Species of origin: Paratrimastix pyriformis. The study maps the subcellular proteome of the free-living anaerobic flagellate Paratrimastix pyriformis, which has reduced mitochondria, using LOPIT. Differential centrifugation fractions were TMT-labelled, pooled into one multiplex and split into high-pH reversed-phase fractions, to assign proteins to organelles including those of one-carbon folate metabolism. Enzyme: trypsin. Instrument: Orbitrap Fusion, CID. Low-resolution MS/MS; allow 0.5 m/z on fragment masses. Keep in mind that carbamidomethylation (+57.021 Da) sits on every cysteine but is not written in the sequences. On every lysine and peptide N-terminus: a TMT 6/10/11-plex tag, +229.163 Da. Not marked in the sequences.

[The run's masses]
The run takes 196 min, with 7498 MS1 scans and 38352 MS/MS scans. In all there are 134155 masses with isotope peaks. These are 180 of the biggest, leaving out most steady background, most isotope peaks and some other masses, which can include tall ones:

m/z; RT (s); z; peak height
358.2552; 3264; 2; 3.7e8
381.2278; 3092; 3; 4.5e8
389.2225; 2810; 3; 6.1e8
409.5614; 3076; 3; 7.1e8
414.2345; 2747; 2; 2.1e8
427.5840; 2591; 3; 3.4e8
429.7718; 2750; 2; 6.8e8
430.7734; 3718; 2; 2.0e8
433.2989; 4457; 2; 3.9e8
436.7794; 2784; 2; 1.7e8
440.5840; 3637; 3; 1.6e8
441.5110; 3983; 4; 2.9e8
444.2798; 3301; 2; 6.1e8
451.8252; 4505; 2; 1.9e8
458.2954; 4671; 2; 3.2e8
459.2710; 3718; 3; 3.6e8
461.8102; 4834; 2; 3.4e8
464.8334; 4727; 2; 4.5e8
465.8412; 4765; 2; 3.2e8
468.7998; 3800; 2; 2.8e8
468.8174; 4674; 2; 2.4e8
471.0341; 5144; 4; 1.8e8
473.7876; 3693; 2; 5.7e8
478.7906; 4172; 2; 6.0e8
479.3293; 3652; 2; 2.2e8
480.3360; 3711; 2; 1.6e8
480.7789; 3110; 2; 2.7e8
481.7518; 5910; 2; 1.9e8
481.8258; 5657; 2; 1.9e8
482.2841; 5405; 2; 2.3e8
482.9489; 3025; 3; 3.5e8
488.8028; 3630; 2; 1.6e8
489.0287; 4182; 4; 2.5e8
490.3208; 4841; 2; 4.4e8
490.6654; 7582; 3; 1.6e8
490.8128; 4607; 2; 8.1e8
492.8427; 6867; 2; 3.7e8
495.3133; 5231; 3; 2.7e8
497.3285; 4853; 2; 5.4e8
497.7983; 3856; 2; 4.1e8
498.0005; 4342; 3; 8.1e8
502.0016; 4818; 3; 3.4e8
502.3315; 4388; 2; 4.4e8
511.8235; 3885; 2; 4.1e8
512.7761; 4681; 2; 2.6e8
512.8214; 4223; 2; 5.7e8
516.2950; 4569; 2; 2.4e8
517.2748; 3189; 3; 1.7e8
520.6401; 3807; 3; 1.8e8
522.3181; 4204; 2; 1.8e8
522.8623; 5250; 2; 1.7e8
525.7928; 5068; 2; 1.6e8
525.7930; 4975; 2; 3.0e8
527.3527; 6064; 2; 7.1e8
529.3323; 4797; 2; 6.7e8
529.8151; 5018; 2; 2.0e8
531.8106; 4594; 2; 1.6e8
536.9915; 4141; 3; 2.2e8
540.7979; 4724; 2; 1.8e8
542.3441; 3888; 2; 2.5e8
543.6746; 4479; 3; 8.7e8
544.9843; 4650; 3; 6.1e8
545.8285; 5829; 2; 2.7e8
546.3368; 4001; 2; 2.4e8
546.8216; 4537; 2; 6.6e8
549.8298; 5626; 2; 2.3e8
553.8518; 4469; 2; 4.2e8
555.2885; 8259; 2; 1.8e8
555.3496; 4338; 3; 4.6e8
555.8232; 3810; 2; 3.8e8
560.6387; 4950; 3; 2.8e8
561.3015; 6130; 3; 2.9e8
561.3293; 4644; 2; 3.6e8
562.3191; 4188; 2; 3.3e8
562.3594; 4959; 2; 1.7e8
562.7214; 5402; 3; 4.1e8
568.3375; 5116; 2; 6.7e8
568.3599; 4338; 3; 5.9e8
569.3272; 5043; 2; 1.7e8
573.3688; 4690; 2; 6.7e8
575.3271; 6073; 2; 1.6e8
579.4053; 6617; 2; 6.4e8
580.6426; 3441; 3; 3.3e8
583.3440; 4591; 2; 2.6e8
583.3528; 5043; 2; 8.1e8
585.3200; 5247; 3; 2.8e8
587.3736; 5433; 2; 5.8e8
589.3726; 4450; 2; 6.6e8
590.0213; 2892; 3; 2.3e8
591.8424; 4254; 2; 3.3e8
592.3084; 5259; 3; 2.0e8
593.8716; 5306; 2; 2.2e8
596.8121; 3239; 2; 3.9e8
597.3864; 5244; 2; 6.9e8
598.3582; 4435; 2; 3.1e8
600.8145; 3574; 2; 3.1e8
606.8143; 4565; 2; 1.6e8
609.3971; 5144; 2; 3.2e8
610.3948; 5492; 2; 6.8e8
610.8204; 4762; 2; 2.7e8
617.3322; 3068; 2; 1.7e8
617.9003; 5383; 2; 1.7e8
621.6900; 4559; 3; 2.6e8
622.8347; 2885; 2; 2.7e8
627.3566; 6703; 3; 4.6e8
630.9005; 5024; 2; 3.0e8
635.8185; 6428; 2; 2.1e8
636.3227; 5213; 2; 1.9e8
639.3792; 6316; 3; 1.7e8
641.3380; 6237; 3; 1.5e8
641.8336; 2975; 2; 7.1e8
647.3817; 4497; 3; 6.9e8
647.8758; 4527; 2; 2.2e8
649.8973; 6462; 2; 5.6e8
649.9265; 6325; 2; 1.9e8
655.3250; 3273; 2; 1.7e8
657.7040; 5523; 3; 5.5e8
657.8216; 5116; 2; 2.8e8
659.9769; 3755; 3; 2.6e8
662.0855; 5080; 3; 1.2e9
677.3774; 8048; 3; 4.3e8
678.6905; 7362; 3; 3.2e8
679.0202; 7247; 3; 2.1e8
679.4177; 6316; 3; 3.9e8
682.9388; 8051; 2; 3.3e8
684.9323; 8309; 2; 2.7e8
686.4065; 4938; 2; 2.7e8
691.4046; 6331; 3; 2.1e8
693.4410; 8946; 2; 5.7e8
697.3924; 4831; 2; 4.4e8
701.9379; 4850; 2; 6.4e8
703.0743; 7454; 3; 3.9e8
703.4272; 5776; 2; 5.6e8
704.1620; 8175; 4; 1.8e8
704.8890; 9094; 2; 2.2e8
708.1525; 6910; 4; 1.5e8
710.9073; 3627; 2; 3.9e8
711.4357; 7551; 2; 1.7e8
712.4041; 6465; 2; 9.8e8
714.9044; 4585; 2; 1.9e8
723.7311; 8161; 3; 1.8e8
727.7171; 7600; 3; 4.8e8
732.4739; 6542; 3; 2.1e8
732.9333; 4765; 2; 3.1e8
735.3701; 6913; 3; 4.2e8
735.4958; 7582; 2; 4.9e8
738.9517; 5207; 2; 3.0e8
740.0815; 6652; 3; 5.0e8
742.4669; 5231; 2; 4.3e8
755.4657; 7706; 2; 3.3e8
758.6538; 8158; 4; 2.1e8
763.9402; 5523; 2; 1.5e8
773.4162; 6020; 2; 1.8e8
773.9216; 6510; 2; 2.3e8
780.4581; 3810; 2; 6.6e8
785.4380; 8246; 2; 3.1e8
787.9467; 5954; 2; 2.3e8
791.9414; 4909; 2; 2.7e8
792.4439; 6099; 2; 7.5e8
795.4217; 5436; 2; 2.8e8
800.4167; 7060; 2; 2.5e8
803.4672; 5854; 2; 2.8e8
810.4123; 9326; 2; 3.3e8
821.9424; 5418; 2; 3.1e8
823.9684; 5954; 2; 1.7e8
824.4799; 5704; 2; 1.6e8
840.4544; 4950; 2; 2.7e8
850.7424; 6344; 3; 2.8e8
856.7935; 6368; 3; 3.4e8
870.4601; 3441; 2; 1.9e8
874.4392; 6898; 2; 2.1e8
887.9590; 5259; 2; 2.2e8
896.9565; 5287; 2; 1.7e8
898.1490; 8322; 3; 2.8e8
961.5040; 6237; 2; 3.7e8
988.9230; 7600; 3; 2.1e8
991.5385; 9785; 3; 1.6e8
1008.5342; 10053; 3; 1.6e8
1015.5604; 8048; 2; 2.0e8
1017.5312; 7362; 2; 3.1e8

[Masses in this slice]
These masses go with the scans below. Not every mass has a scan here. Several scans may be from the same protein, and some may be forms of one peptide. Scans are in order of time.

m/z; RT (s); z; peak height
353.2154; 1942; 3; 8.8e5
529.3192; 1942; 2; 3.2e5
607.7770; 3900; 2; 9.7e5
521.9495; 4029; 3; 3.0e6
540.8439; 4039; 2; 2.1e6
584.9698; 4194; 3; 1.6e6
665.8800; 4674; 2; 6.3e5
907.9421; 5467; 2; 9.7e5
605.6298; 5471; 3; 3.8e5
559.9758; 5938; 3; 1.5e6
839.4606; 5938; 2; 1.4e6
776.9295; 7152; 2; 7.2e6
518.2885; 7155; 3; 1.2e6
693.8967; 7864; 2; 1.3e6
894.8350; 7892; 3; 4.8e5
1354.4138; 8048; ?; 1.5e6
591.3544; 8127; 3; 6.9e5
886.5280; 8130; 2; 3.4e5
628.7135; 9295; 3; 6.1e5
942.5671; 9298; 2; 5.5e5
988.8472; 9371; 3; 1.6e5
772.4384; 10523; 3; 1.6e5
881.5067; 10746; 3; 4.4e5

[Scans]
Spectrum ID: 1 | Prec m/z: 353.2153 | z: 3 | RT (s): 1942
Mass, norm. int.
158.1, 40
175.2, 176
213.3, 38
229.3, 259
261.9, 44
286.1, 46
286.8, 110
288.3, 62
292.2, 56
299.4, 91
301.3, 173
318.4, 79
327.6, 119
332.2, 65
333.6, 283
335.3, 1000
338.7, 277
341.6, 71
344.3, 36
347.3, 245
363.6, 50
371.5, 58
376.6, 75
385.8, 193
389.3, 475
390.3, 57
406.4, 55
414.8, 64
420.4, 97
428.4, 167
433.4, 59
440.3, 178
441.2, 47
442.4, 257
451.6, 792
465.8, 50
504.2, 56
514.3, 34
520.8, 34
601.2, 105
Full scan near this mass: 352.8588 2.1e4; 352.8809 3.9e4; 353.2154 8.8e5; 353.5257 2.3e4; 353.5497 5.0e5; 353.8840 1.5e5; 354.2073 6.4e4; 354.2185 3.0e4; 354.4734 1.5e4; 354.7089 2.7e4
Explained peaks:
335.3 b4^2+
389.3 y3
229.3 b2^2+
442.4 b6^2+
347.3 precursor-H2O^3+
385.8 b5^2+
440.3 b2-NH3
175.2 y1
301.3 b1
601.2 y5
288.3 y2
390.3 y3 iso1
504.2 y4
441.2 b2-NH3 iso1
158.1 y1-NH3
First choice: ARPDTIR
Reliability: fairly high, 95%
From: AAA ATPase midasin (PAPYR_4090, A0ABQ8UKG5)

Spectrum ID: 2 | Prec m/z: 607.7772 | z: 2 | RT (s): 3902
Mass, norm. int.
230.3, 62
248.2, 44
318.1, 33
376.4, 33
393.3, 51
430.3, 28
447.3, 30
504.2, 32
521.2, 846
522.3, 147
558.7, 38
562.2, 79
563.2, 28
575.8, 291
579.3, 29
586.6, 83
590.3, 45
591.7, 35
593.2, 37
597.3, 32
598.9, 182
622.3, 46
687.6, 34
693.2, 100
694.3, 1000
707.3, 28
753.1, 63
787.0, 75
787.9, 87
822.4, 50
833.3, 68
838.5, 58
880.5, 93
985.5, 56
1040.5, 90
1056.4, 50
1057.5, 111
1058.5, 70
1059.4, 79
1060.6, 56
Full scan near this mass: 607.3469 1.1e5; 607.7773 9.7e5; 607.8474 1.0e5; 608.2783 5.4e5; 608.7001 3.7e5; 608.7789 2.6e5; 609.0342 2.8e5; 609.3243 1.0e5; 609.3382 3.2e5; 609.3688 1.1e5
Explained peaks:
694.3 b4
521.2 y3
598.9 precursor-H2O^2+
522.3 b2
693.2 y5
880.5 b5
1040.5 b6
393.3 b1
822.4 y6
318.1 y2-NH3
579.3 b3
First choice: YEGDWCR
Reliability: high, 99%
From: MORN motif protein (PAPYR_3775, A0ABQ8UNL6)

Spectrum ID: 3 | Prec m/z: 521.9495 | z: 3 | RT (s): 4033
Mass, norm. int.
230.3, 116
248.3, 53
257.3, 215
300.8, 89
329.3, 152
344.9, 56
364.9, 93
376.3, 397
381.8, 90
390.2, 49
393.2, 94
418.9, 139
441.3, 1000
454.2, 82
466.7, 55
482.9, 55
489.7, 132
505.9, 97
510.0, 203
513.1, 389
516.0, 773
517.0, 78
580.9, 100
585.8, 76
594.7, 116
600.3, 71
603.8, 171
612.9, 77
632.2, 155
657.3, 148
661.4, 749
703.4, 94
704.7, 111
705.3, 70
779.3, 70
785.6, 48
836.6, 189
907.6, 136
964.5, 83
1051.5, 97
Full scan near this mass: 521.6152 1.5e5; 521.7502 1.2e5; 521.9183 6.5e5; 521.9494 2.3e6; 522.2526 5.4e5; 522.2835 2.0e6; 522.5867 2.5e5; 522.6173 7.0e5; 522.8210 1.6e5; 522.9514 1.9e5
Explained peaks:
516.0 precursor-H2O^3+
376.3 y1
513.1 y2
257.3 y2^2+
836.6 b5
603.8 y9^2+
632.2 b3
329.3 y4^2+
657.3 y4
418.9 b5^2+
907.6 b6
1051.5 b8
393.2 y6^2+
364.9 y5^2+
300.8 y3^2+
964.5 b7
454.2 b6^2+ or b2-H2O
585.8 b9-H2O^2+
600.3 y3
779.3 b4
466.7 y7^2+
482.9 b7^2+
390.2 b4^2+
785.6 y6
First choice: ELCFGAGSHK
Reliability: high, 99%
From: Cohesin complex subunit psm1 (PAPYR_10275, A0ABQ8UC22)

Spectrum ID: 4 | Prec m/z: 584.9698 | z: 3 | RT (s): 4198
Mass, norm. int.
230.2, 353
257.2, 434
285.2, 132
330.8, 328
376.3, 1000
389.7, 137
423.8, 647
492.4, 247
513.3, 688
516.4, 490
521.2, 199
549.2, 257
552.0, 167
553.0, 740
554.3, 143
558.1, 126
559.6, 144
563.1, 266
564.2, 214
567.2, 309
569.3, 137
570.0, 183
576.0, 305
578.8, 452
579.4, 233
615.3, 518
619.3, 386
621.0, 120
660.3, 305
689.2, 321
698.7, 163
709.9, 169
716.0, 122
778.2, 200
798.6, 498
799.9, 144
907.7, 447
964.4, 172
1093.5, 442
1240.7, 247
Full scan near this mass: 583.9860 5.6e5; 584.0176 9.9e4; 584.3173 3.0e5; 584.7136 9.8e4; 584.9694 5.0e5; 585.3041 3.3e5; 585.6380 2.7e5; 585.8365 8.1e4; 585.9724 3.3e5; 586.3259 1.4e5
Explained peaks:
376.3 y1
513.3 y2
423.8 y5^2+
615.3 b4
516.4 b3
907.7 b6
1093.5 b8
257.2 y2^2+
619.3 y8^2+
330.8 y3^2+
689.2 b10^2+
660.3 y3
1240.7 b9
778.2 b5
570.0 y7^2+
964.4 b7
389.7 b5^2+
621.0 b9^2+
First choice: NGDVYEGEFHK
Reliability: high, 99%
From: MORN motif protein (PAPYR_3775, A0ABQ8UNL6)

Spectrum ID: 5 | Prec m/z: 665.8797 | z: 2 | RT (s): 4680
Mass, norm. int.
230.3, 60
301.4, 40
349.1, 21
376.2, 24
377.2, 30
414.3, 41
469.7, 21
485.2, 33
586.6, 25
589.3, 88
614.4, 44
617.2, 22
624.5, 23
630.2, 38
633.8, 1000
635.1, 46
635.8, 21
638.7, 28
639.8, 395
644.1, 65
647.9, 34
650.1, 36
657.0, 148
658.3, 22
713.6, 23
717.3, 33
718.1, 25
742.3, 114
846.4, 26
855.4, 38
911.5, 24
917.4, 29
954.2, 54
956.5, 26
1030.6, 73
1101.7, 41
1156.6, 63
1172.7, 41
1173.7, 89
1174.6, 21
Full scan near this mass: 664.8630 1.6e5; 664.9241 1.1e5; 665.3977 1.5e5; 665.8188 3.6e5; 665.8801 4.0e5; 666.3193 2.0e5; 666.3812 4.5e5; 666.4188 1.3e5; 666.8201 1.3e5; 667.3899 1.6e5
Explained peaks:
657.0 precursor-H2O^2+
742.3 b5
589.3 y5
1030.6 y9
1156.6 b9
614.4 b4
414.3 b2
855.4 b6
485.2 b3
717.3 y6
917.4 y8
846.4 y7
956.5 b7
First choice: ALAEQLTAER
Reliability: high, 99%
From: Receptor expression-enhancing protein 5/6 (PAPYR_5862, A0ABQ8UJ66)

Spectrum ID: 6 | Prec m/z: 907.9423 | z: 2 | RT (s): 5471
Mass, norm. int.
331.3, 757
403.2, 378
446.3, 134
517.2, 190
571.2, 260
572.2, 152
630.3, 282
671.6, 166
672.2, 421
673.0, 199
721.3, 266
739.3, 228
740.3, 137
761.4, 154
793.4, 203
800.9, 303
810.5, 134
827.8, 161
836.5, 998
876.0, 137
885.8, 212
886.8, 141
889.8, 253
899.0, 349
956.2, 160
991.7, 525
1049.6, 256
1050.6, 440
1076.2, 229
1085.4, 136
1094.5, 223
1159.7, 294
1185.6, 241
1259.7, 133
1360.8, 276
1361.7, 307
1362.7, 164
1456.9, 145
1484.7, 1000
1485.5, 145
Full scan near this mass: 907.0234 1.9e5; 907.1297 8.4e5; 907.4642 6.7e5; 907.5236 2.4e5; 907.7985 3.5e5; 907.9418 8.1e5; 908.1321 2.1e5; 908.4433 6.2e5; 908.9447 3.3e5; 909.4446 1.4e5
Explained peaks:
1484.7 b11
331.3 y3 or a1
899.0 precursor-H2O^2+
630.3 b4
721.3 y6
1185.6 y10
1094.5 b8
793.4 b5
517.2 b3
1485.5 b11 iso1
446.3 y4
First choice: EGTIYDGEFQN[Deamidated]GVR
Reliability: high, 99%
From: MORN motif protein (PAPYR_3775, A0ABQ8UNL6)

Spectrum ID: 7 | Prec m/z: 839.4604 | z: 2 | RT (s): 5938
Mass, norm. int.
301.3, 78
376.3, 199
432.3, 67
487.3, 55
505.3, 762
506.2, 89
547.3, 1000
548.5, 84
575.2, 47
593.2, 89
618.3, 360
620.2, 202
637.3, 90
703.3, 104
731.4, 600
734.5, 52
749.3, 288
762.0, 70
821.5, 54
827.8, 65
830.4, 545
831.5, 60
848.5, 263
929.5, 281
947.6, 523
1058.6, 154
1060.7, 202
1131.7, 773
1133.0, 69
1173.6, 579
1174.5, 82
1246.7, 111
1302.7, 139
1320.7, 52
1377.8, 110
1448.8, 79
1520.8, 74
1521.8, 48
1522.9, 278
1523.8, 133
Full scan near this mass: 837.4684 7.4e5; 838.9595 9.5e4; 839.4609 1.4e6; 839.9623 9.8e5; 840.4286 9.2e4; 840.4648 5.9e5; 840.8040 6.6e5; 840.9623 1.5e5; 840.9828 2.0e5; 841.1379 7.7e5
Explained peaks:
547.3 b3
1131.7 y8
505.3 y2
731.4 b5
1173.6 b9
947.6 y6
618.3 b4
749.3 y4
929.5 b7
848.5 y5
620.2 y3
1060.7 y7
376.3 y1
1058.6 b8
1302.7 b10
1246.7 y9
1377.8 y10
703.3 a5
506.2 y2 iso1
1174.5 b9 iso1
301.3 b1
432.3 b2
487.3 y2-H2O
First choice: AMDAIVVEDEK
Reliability: high, 99%
From: Cohesin complex subunit psm1 (PAPYR_10275, A0ABQ8UC22)

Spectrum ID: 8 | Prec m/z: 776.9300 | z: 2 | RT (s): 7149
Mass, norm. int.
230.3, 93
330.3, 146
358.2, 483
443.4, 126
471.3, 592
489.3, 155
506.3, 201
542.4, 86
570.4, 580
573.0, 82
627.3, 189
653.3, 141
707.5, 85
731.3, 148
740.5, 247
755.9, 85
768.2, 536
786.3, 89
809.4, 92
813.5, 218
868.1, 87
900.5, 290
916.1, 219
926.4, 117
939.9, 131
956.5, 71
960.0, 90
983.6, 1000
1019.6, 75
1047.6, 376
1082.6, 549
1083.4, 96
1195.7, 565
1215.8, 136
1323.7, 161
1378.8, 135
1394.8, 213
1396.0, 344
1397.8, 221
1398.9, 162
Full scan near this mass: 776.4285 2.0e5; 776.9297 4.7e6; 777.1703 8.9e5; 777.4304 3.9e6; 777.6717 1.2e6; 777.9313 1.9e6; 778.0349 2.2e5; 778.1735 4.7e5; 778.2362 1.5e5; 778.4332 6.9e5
Explained peaks:
983.6 y8
471.3 b2
570.4 b3
1195.7 y10
1082.6 y9
768.2 precursor-H2O^2+
358.2 b1
1047.6 b7
900.5 b6
740.5 b5
813.5 y6
506.3 y4
627.3 b4
489.3 y4-NH3
330.3 a1
653.3 y5
1215.8 b9
1378.8 b10
443.4 a2
926.4 y7
1083.4 y9 iso1
542.4 a3
1019.6 a7
First choice: QLVGLCFPAYR
Reliability: high, 99%
From: Receptor expression-enhancing protein 5/6 (PAPYR_5862, A0ABQ8UJ66)

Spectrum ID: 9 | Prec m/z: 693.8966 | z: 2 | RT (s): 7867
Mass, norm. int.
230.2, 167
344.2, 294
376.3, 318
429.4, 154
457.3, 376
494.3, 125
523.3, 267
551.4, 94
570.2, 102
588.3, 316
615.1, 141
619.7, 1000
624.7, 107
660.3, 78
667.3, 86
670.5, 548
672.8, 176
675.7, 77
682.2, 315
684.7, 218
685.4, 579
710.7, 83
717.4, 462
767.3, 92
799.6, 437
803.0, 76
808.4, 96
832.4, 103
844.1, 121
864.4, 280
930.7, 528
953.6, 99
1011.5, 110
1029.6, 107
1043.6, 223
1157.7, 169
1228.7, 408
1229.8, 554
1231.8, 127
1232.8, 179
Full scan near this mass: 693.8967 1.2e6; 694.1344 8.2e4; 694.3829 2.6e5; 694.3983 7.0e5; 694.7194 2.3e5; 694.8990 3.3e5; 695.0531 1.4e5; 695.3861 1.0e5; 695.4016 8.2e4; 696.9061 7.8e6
Explained peaks:
685.4 precursor-H2O^2+
670.5 y3
930.7 y5
717.4 b4
799.6 y4
457.3 b2
376.3 y1
588.3 b3
344.2 b1
864.4 b5
523.3 y2
1043.6 y6
429.4 a2
1011.5 b6
570.2 b3-H2O
First choice: NLMEFFK
Reliability: high, 99%
From: Phospholipid-transporting ATPase (PAPYR_5284, A0ABQ8UPZ3)

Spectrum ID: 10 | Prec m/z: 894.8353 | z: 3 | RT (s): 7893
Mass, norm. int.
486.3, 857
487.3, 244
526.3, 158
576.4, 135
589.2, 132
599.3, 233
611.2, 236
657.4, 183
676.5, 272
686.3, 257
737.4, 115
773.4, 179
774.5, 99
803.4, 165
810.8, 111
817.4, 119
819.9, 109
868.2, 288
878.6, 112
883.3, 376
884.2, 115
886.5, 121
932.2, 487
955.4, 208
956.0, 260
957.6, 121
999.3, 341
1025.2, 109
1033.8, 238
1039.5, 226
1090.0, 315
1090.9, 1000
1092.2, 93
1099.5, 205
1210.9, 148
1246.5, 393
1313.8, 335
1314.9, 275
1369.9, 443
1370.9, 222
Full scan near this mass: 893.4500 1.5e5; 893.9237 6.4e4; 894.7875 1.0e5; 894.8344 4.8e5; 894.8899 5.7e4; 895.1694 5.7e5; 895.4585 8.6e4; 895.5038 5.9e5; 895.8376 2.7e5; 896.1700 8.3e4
Explained peaks:
486.3 y4
1369.9 b12
999.3 b19^2+
1313.8 y13
1090.0 b21-H2O^2+
1314.9 y13 iso1
676.5 b12-H2O^2+
956.0 b18^2+
686.3 y6
487.3 y4 iso1
1033.8 b20-H2O^2+
599.3 y5
1370.9 b12 iso1
1099.5 b21^2+
657.4 y13^2+
773.4 y7
526.3 b3
957.6 y9
886.5 y8
819.9 b15^2+
774.5 y7 iso1
First choice: QPAPISSGTTSLPATSALSSLPTLR
Reliability: fairly high, 90%
From: G2/mitotic-specific cyclin-B (PAPYR_4043, A0ABQ8UNB7)

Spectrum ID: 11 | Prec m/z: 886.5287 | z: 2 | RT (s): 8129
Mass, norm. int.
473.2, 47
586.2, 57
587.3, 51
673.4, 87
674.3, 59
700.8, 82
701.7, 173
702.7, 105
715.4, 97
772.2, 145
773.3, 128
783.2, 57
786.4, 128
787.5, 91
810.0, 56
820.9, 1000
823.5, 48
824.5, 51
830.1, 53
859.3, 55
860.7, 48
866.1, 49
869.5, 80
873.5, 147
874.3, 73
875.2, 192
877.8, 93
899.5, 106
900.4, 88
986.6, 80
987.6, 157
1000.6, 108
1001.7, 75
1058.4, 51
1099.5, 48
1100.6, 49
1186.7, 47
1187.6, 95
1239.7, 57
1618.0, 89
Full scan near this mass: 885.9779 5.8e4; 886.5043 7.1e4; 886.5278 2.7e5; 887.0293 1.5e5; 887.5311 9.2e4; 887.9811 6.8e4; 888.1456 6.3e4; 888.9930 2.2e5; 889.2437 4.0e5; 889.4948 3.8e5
Explained peaks:
873.5 y8
772.2 y7
786.4 b5
1000.6 b7
899.5 b6
715.4 y6
877.8 precursor-H2O^2+
673.4 b4
986.6 y9
1001.7 b7 iso1
874.3 y8 iso1
586.2 b3
1099.5 y10
1186.7 y11
473.2 b2
First choice: GWLSIITGPGGAGK
Reliability: high, 99%
From: AAA ATPase midasin (PAPYR_4090, A0ABQ8UKG5)

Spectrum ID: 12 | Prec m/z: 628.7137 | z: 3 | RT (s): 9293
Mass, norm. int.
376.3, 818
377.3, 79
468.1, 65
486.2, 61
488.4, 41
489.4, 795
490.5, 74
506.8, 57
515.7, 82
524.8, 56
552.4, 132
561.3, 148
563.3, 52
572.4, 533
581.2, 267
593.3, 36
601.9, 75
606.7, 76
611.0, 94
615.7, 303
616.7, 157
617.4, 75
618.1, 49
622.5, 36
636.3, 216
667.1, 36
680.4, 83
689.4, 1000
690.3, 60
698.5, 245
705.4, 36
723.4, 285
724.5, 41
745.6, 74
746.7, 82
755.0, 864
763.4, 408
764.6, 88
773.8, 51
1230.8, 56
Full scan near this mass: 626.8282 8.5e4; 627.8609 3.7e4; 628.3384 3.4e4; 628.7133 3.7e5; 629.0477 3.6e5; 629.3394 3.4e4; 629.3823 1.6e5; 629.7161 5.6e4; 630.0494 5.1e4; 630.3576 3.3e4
Explained peaks:
689.4 b11-H2O^2+
376.3 y1
489.4 y2
572.4 b9-H2O^2+
763.4 b5
615.7 b10-H2O^2+
723.4 y4
581.2 b9^2+
698.5 b11^2+
636.3 y3
561.3 y8^2+
552.4 y8-H2O^2+
611.0 y9^2+
515.7 b8-H2O^2+
601.9 y9-H2O^2+
490.5 y2 iso1
524.8 b8^2+
1230.8 b10-H2O
724.5 y4 iso1
705.4 y4-H2O
First choice: FSLSVPTSLSFLK
Reliability: high, 99%
From: G2/mitotic-specific cyclin-B (PAPYR_4043, A0ABQ8UNB7)

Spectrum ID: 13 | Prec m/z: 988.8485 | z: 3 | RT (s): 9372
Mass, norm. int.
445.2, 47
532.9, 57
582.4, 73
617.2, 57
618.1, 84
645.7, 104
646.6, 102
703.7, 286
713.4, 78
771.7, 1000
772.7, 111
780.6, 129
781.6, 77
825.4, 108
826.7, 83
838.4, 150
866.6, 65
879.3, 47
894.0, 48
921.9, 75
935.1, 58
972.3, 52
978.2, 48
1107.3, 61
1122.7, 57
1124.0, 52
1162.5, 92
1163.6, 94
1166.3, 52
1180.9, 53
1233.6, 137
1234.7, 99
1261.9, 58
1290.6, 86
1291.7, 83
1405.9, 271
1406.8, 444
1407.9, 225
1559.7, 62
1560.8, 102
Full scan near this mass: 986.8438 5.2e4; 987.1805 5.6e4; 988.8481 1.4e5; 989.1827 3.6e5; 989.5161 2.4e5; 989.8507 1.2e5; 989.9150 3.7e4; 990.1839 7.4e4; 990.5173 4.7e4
Explained peaks:
703.7 y15^2+
1405.9 y15
838.4 y18^2+
1233.6 b9
780.6 y17-H2O^2+ or b13^2+
825.4 y9
1560.8 y17-NH3
1234.7 b9 iso1
1162.5 b8
1290.6 b10
1291.7 b10 iso1
921.9 b16^2+
866.6 y19^2+
1559.7 b13
1122.7 y12
978.2 y22-H2O^2+
445.2 y5
First choice: WCDMVAAVAGPTAPEGPLSPALVGAAAR
Reliability: fairly high, 90%
From: AAA ATPase midasin (PAPYR_4090, A0ABQ8UKG5)

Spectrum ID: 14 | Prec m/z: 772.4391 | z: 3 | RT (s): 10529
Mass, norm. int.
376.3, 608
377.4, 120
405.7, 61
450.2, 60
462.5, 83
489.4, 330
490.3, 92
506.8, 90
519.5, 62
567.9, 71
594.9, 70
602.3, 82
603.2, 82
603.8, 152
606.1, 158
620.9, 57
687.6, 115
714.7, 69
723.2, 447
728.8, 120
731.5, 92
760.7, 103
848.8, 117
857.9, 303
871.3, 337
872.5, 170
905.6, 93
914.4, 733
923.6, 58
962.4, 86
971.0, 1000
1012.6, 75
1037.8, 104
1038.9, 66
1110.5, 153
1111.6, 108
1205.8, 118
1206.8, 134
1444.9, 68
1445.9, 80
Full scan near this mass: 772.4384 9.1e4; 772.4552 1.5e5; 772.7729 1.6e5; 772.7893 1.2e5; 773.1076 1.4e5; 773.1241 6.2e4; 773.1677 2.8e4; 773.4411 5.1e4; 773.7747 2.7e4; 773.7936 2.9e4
Explained peaks:
723.2 b12^2+
871.3 y8
872.5 y8 iso1
606.1 y5
1110.5 y11
1205.8 b9
687.6 b11^2+
1111.6 y11 iso1
1037.8 b7
905.6 b6-H2O
462.5 b6^2+
567.9 b8^2+
1444.9 b12
1038.9 b7 iso1
519.5 b7^2+
405.7 b5^2+
923.6 b6
First choice: LIQLLLNPAPAAPPAPTCTQ
Reliability: fairly high, 90%
From: Tubulin-folding cofactor D C-terminal domain-containing protein (PAPYR_6256, A0ABQ8UKX3)

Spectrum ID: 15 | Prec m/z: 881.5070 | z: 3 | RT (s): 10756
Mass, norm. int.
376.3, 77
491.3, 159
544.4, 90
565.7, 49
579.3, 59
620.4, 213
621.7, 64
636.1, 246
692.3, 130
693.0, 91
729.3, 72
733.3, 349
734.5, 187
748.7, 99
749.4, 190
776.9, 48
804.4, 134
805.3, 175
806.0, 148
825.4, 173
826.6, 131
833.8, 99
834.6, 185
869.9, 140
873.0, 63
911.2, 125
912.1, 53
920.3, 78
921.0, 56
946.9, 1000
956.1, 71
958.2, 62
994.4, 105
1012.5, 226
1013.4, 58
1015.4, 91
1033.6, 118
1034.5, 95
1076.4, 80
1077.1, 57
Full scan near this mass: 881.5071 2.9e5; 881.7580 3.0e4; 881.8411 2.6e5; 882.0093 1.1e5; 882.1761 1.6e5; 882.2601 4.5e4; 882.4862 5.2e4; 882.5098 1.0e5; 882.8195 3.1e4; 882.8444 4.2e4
Explained peaks:
946.9 b16-H2O^2+
733.3 y4
636.1 b9^2+
1012.5 b17^2+
620.4 y3
749.4 b11^2+
734.5 y4 iso1
805.3 b12^2+
491.3 y2
869.9 b14^2+
804.4 y5
692.3 b10^2+
911.2 b15-H2O^2+
1033.6 y8
1034.5 y8 iso1
544.4 b3
376.3 y1
579.3 b8^2+
First choice: LSNEIEQNLLLLGATAIEDK
Reliability: fairly high, 90%
From: Phospholipid-transporting ATPase (PAPYR_5284, A0ABQ8UPZ3)

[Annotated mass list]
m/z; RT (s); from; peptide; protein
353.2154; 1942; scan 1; ARPDTIR; AAA ATPase midasin (A0ABQ8UKG5)
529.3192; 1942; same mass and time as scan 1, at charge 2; ARPDTIR; AAA ATPase midasin (A0ABQ8UKG5)
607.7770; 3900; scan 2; YEGDWCR; MORN motif protein (A0ABQ8UNL6)
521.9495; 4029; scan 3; ELCFGAGSHK; Cohesin complex subunit psm1 (A0ABQ8UC22)
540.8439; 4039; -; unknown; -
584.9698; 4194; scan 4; NGDVYEGEFHK; MORN motif protein (A0ABQ8UNL6)
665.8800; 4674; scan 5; ALAEQLTAER; Receptor expression-enhancing protein 5/6 (A0ABQ8UJ66)
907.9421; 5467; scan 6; EGTIYDGEFQN[Deamidated]GVR; MORN motif protein (A0ABQ8UNL6)
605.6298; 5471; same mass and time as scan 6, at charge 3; EGTIYDGEFQN[Deamidated]GVR; MORN motif protein (A0ABQ8UNL6)
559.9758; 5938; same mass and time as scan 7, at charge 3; AMDAIVVEDEK; Cohesin complex subunit psm1 (A0ABQ8UC22)
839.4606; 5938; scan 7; AMDAIVVEDEK; Cohesin complex subunit psm1 (A0ABQ8UC22)
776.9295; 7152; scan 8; QLVGLCFPAYR; Receptor expression-enhancing protein 5/6 (A0ABQ8UJ66)
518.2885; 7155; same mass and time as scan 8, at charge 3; QLVGLCFPAYR; Receptor expression-enhancing protein 5/6 (A0ABQ8UJ66)
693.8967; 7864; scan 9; NLMEFFK; Phospholipid-transporting ATPase (A0ABQ8UPZ3)
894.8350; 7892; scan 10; QPAPISSGTTSLPATSALSSLPTLR; G2/mitotic-specific cyclin-B (A0ABQ8UNB7)
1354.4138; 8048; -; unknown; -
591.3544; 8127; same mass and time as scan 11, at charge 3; GWLSIITGPGGAGK; AAA ATPase midasin (A0ABQ8UKG5)
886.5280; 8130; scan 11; GWLSIITGPGGAGK; AAA ATPase midasin (A0ABQ8UKG5)
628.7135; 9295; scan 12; FSLSVPTSLSFLK; G2/mitotic-specific cyclin-B (A0ABQ8UNB7)
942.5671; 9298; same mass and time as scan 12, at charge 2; FSLSVPTSLSFLK; G2/mitotic-specific cyclin-B (A0ABQ8UNB7)
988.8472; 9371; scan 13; WCDMVAAVAGPTAPEGPLSPALVGAAAR; AAA ATPase midasin (A0ABQ8UKG5)
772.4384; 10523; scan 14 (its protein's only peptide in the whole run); LIQLLLNPAPAAPPAPTCTQ; Tubulin-folding cofactor D C-terminal domain-containing protein (A0ABQ8UKX3) (rests on one peptide)
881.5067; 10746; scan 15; LSNEIEQNLLLLGATAIEDK; Phospholipid-transporting ATPase (A0ABQ8UPZ3)

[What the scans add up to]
- Scans 1, 11 and 13: 3 peptides of AAA ATPase midasin (PAPYR_4090, A0ABQ8UKG5). These scans cover residues 1073-1079, 2148-2175 and 2277-2290 of its 7249 residues.
- Scans 2, 4 and 6: 3 peptides of MORN motif protein (PAPYR_3775, A0ABQ8UNL6). These scans cover residues 74-80, 208-221 and 453-463 of its 777 residues.
- Scans 3 and 7: 2 peptides of Cohesin complex subunit psm1 (PAPYR_10275, A0ABQ8UC22). These scans cover residues 82-92 and 168-177 of its 275 residues.
- Scans 5 and 8: 2 peptides of Receptor expression-enhancing protein 5/6 (PAPYR_5862, A0ABQ8UJ66). These scans cover residues 221-230 and 324-334 of its 456 residues.
- Scans 9 and 15: 2 peptides of Phospholipid-transporting ATPase (PAPYR_5284, A0ABQ8UPZ3). These scans cover residues 447-453 and 734-753 of its 940 residues.
- Scans 10 and 12: 2 peptides of G2/mitotic-specific cyclin-B (PAPYR_4043, A0ABQ8UNB7). These scans cover residues 74-98 and 303-315 of its 427 residues.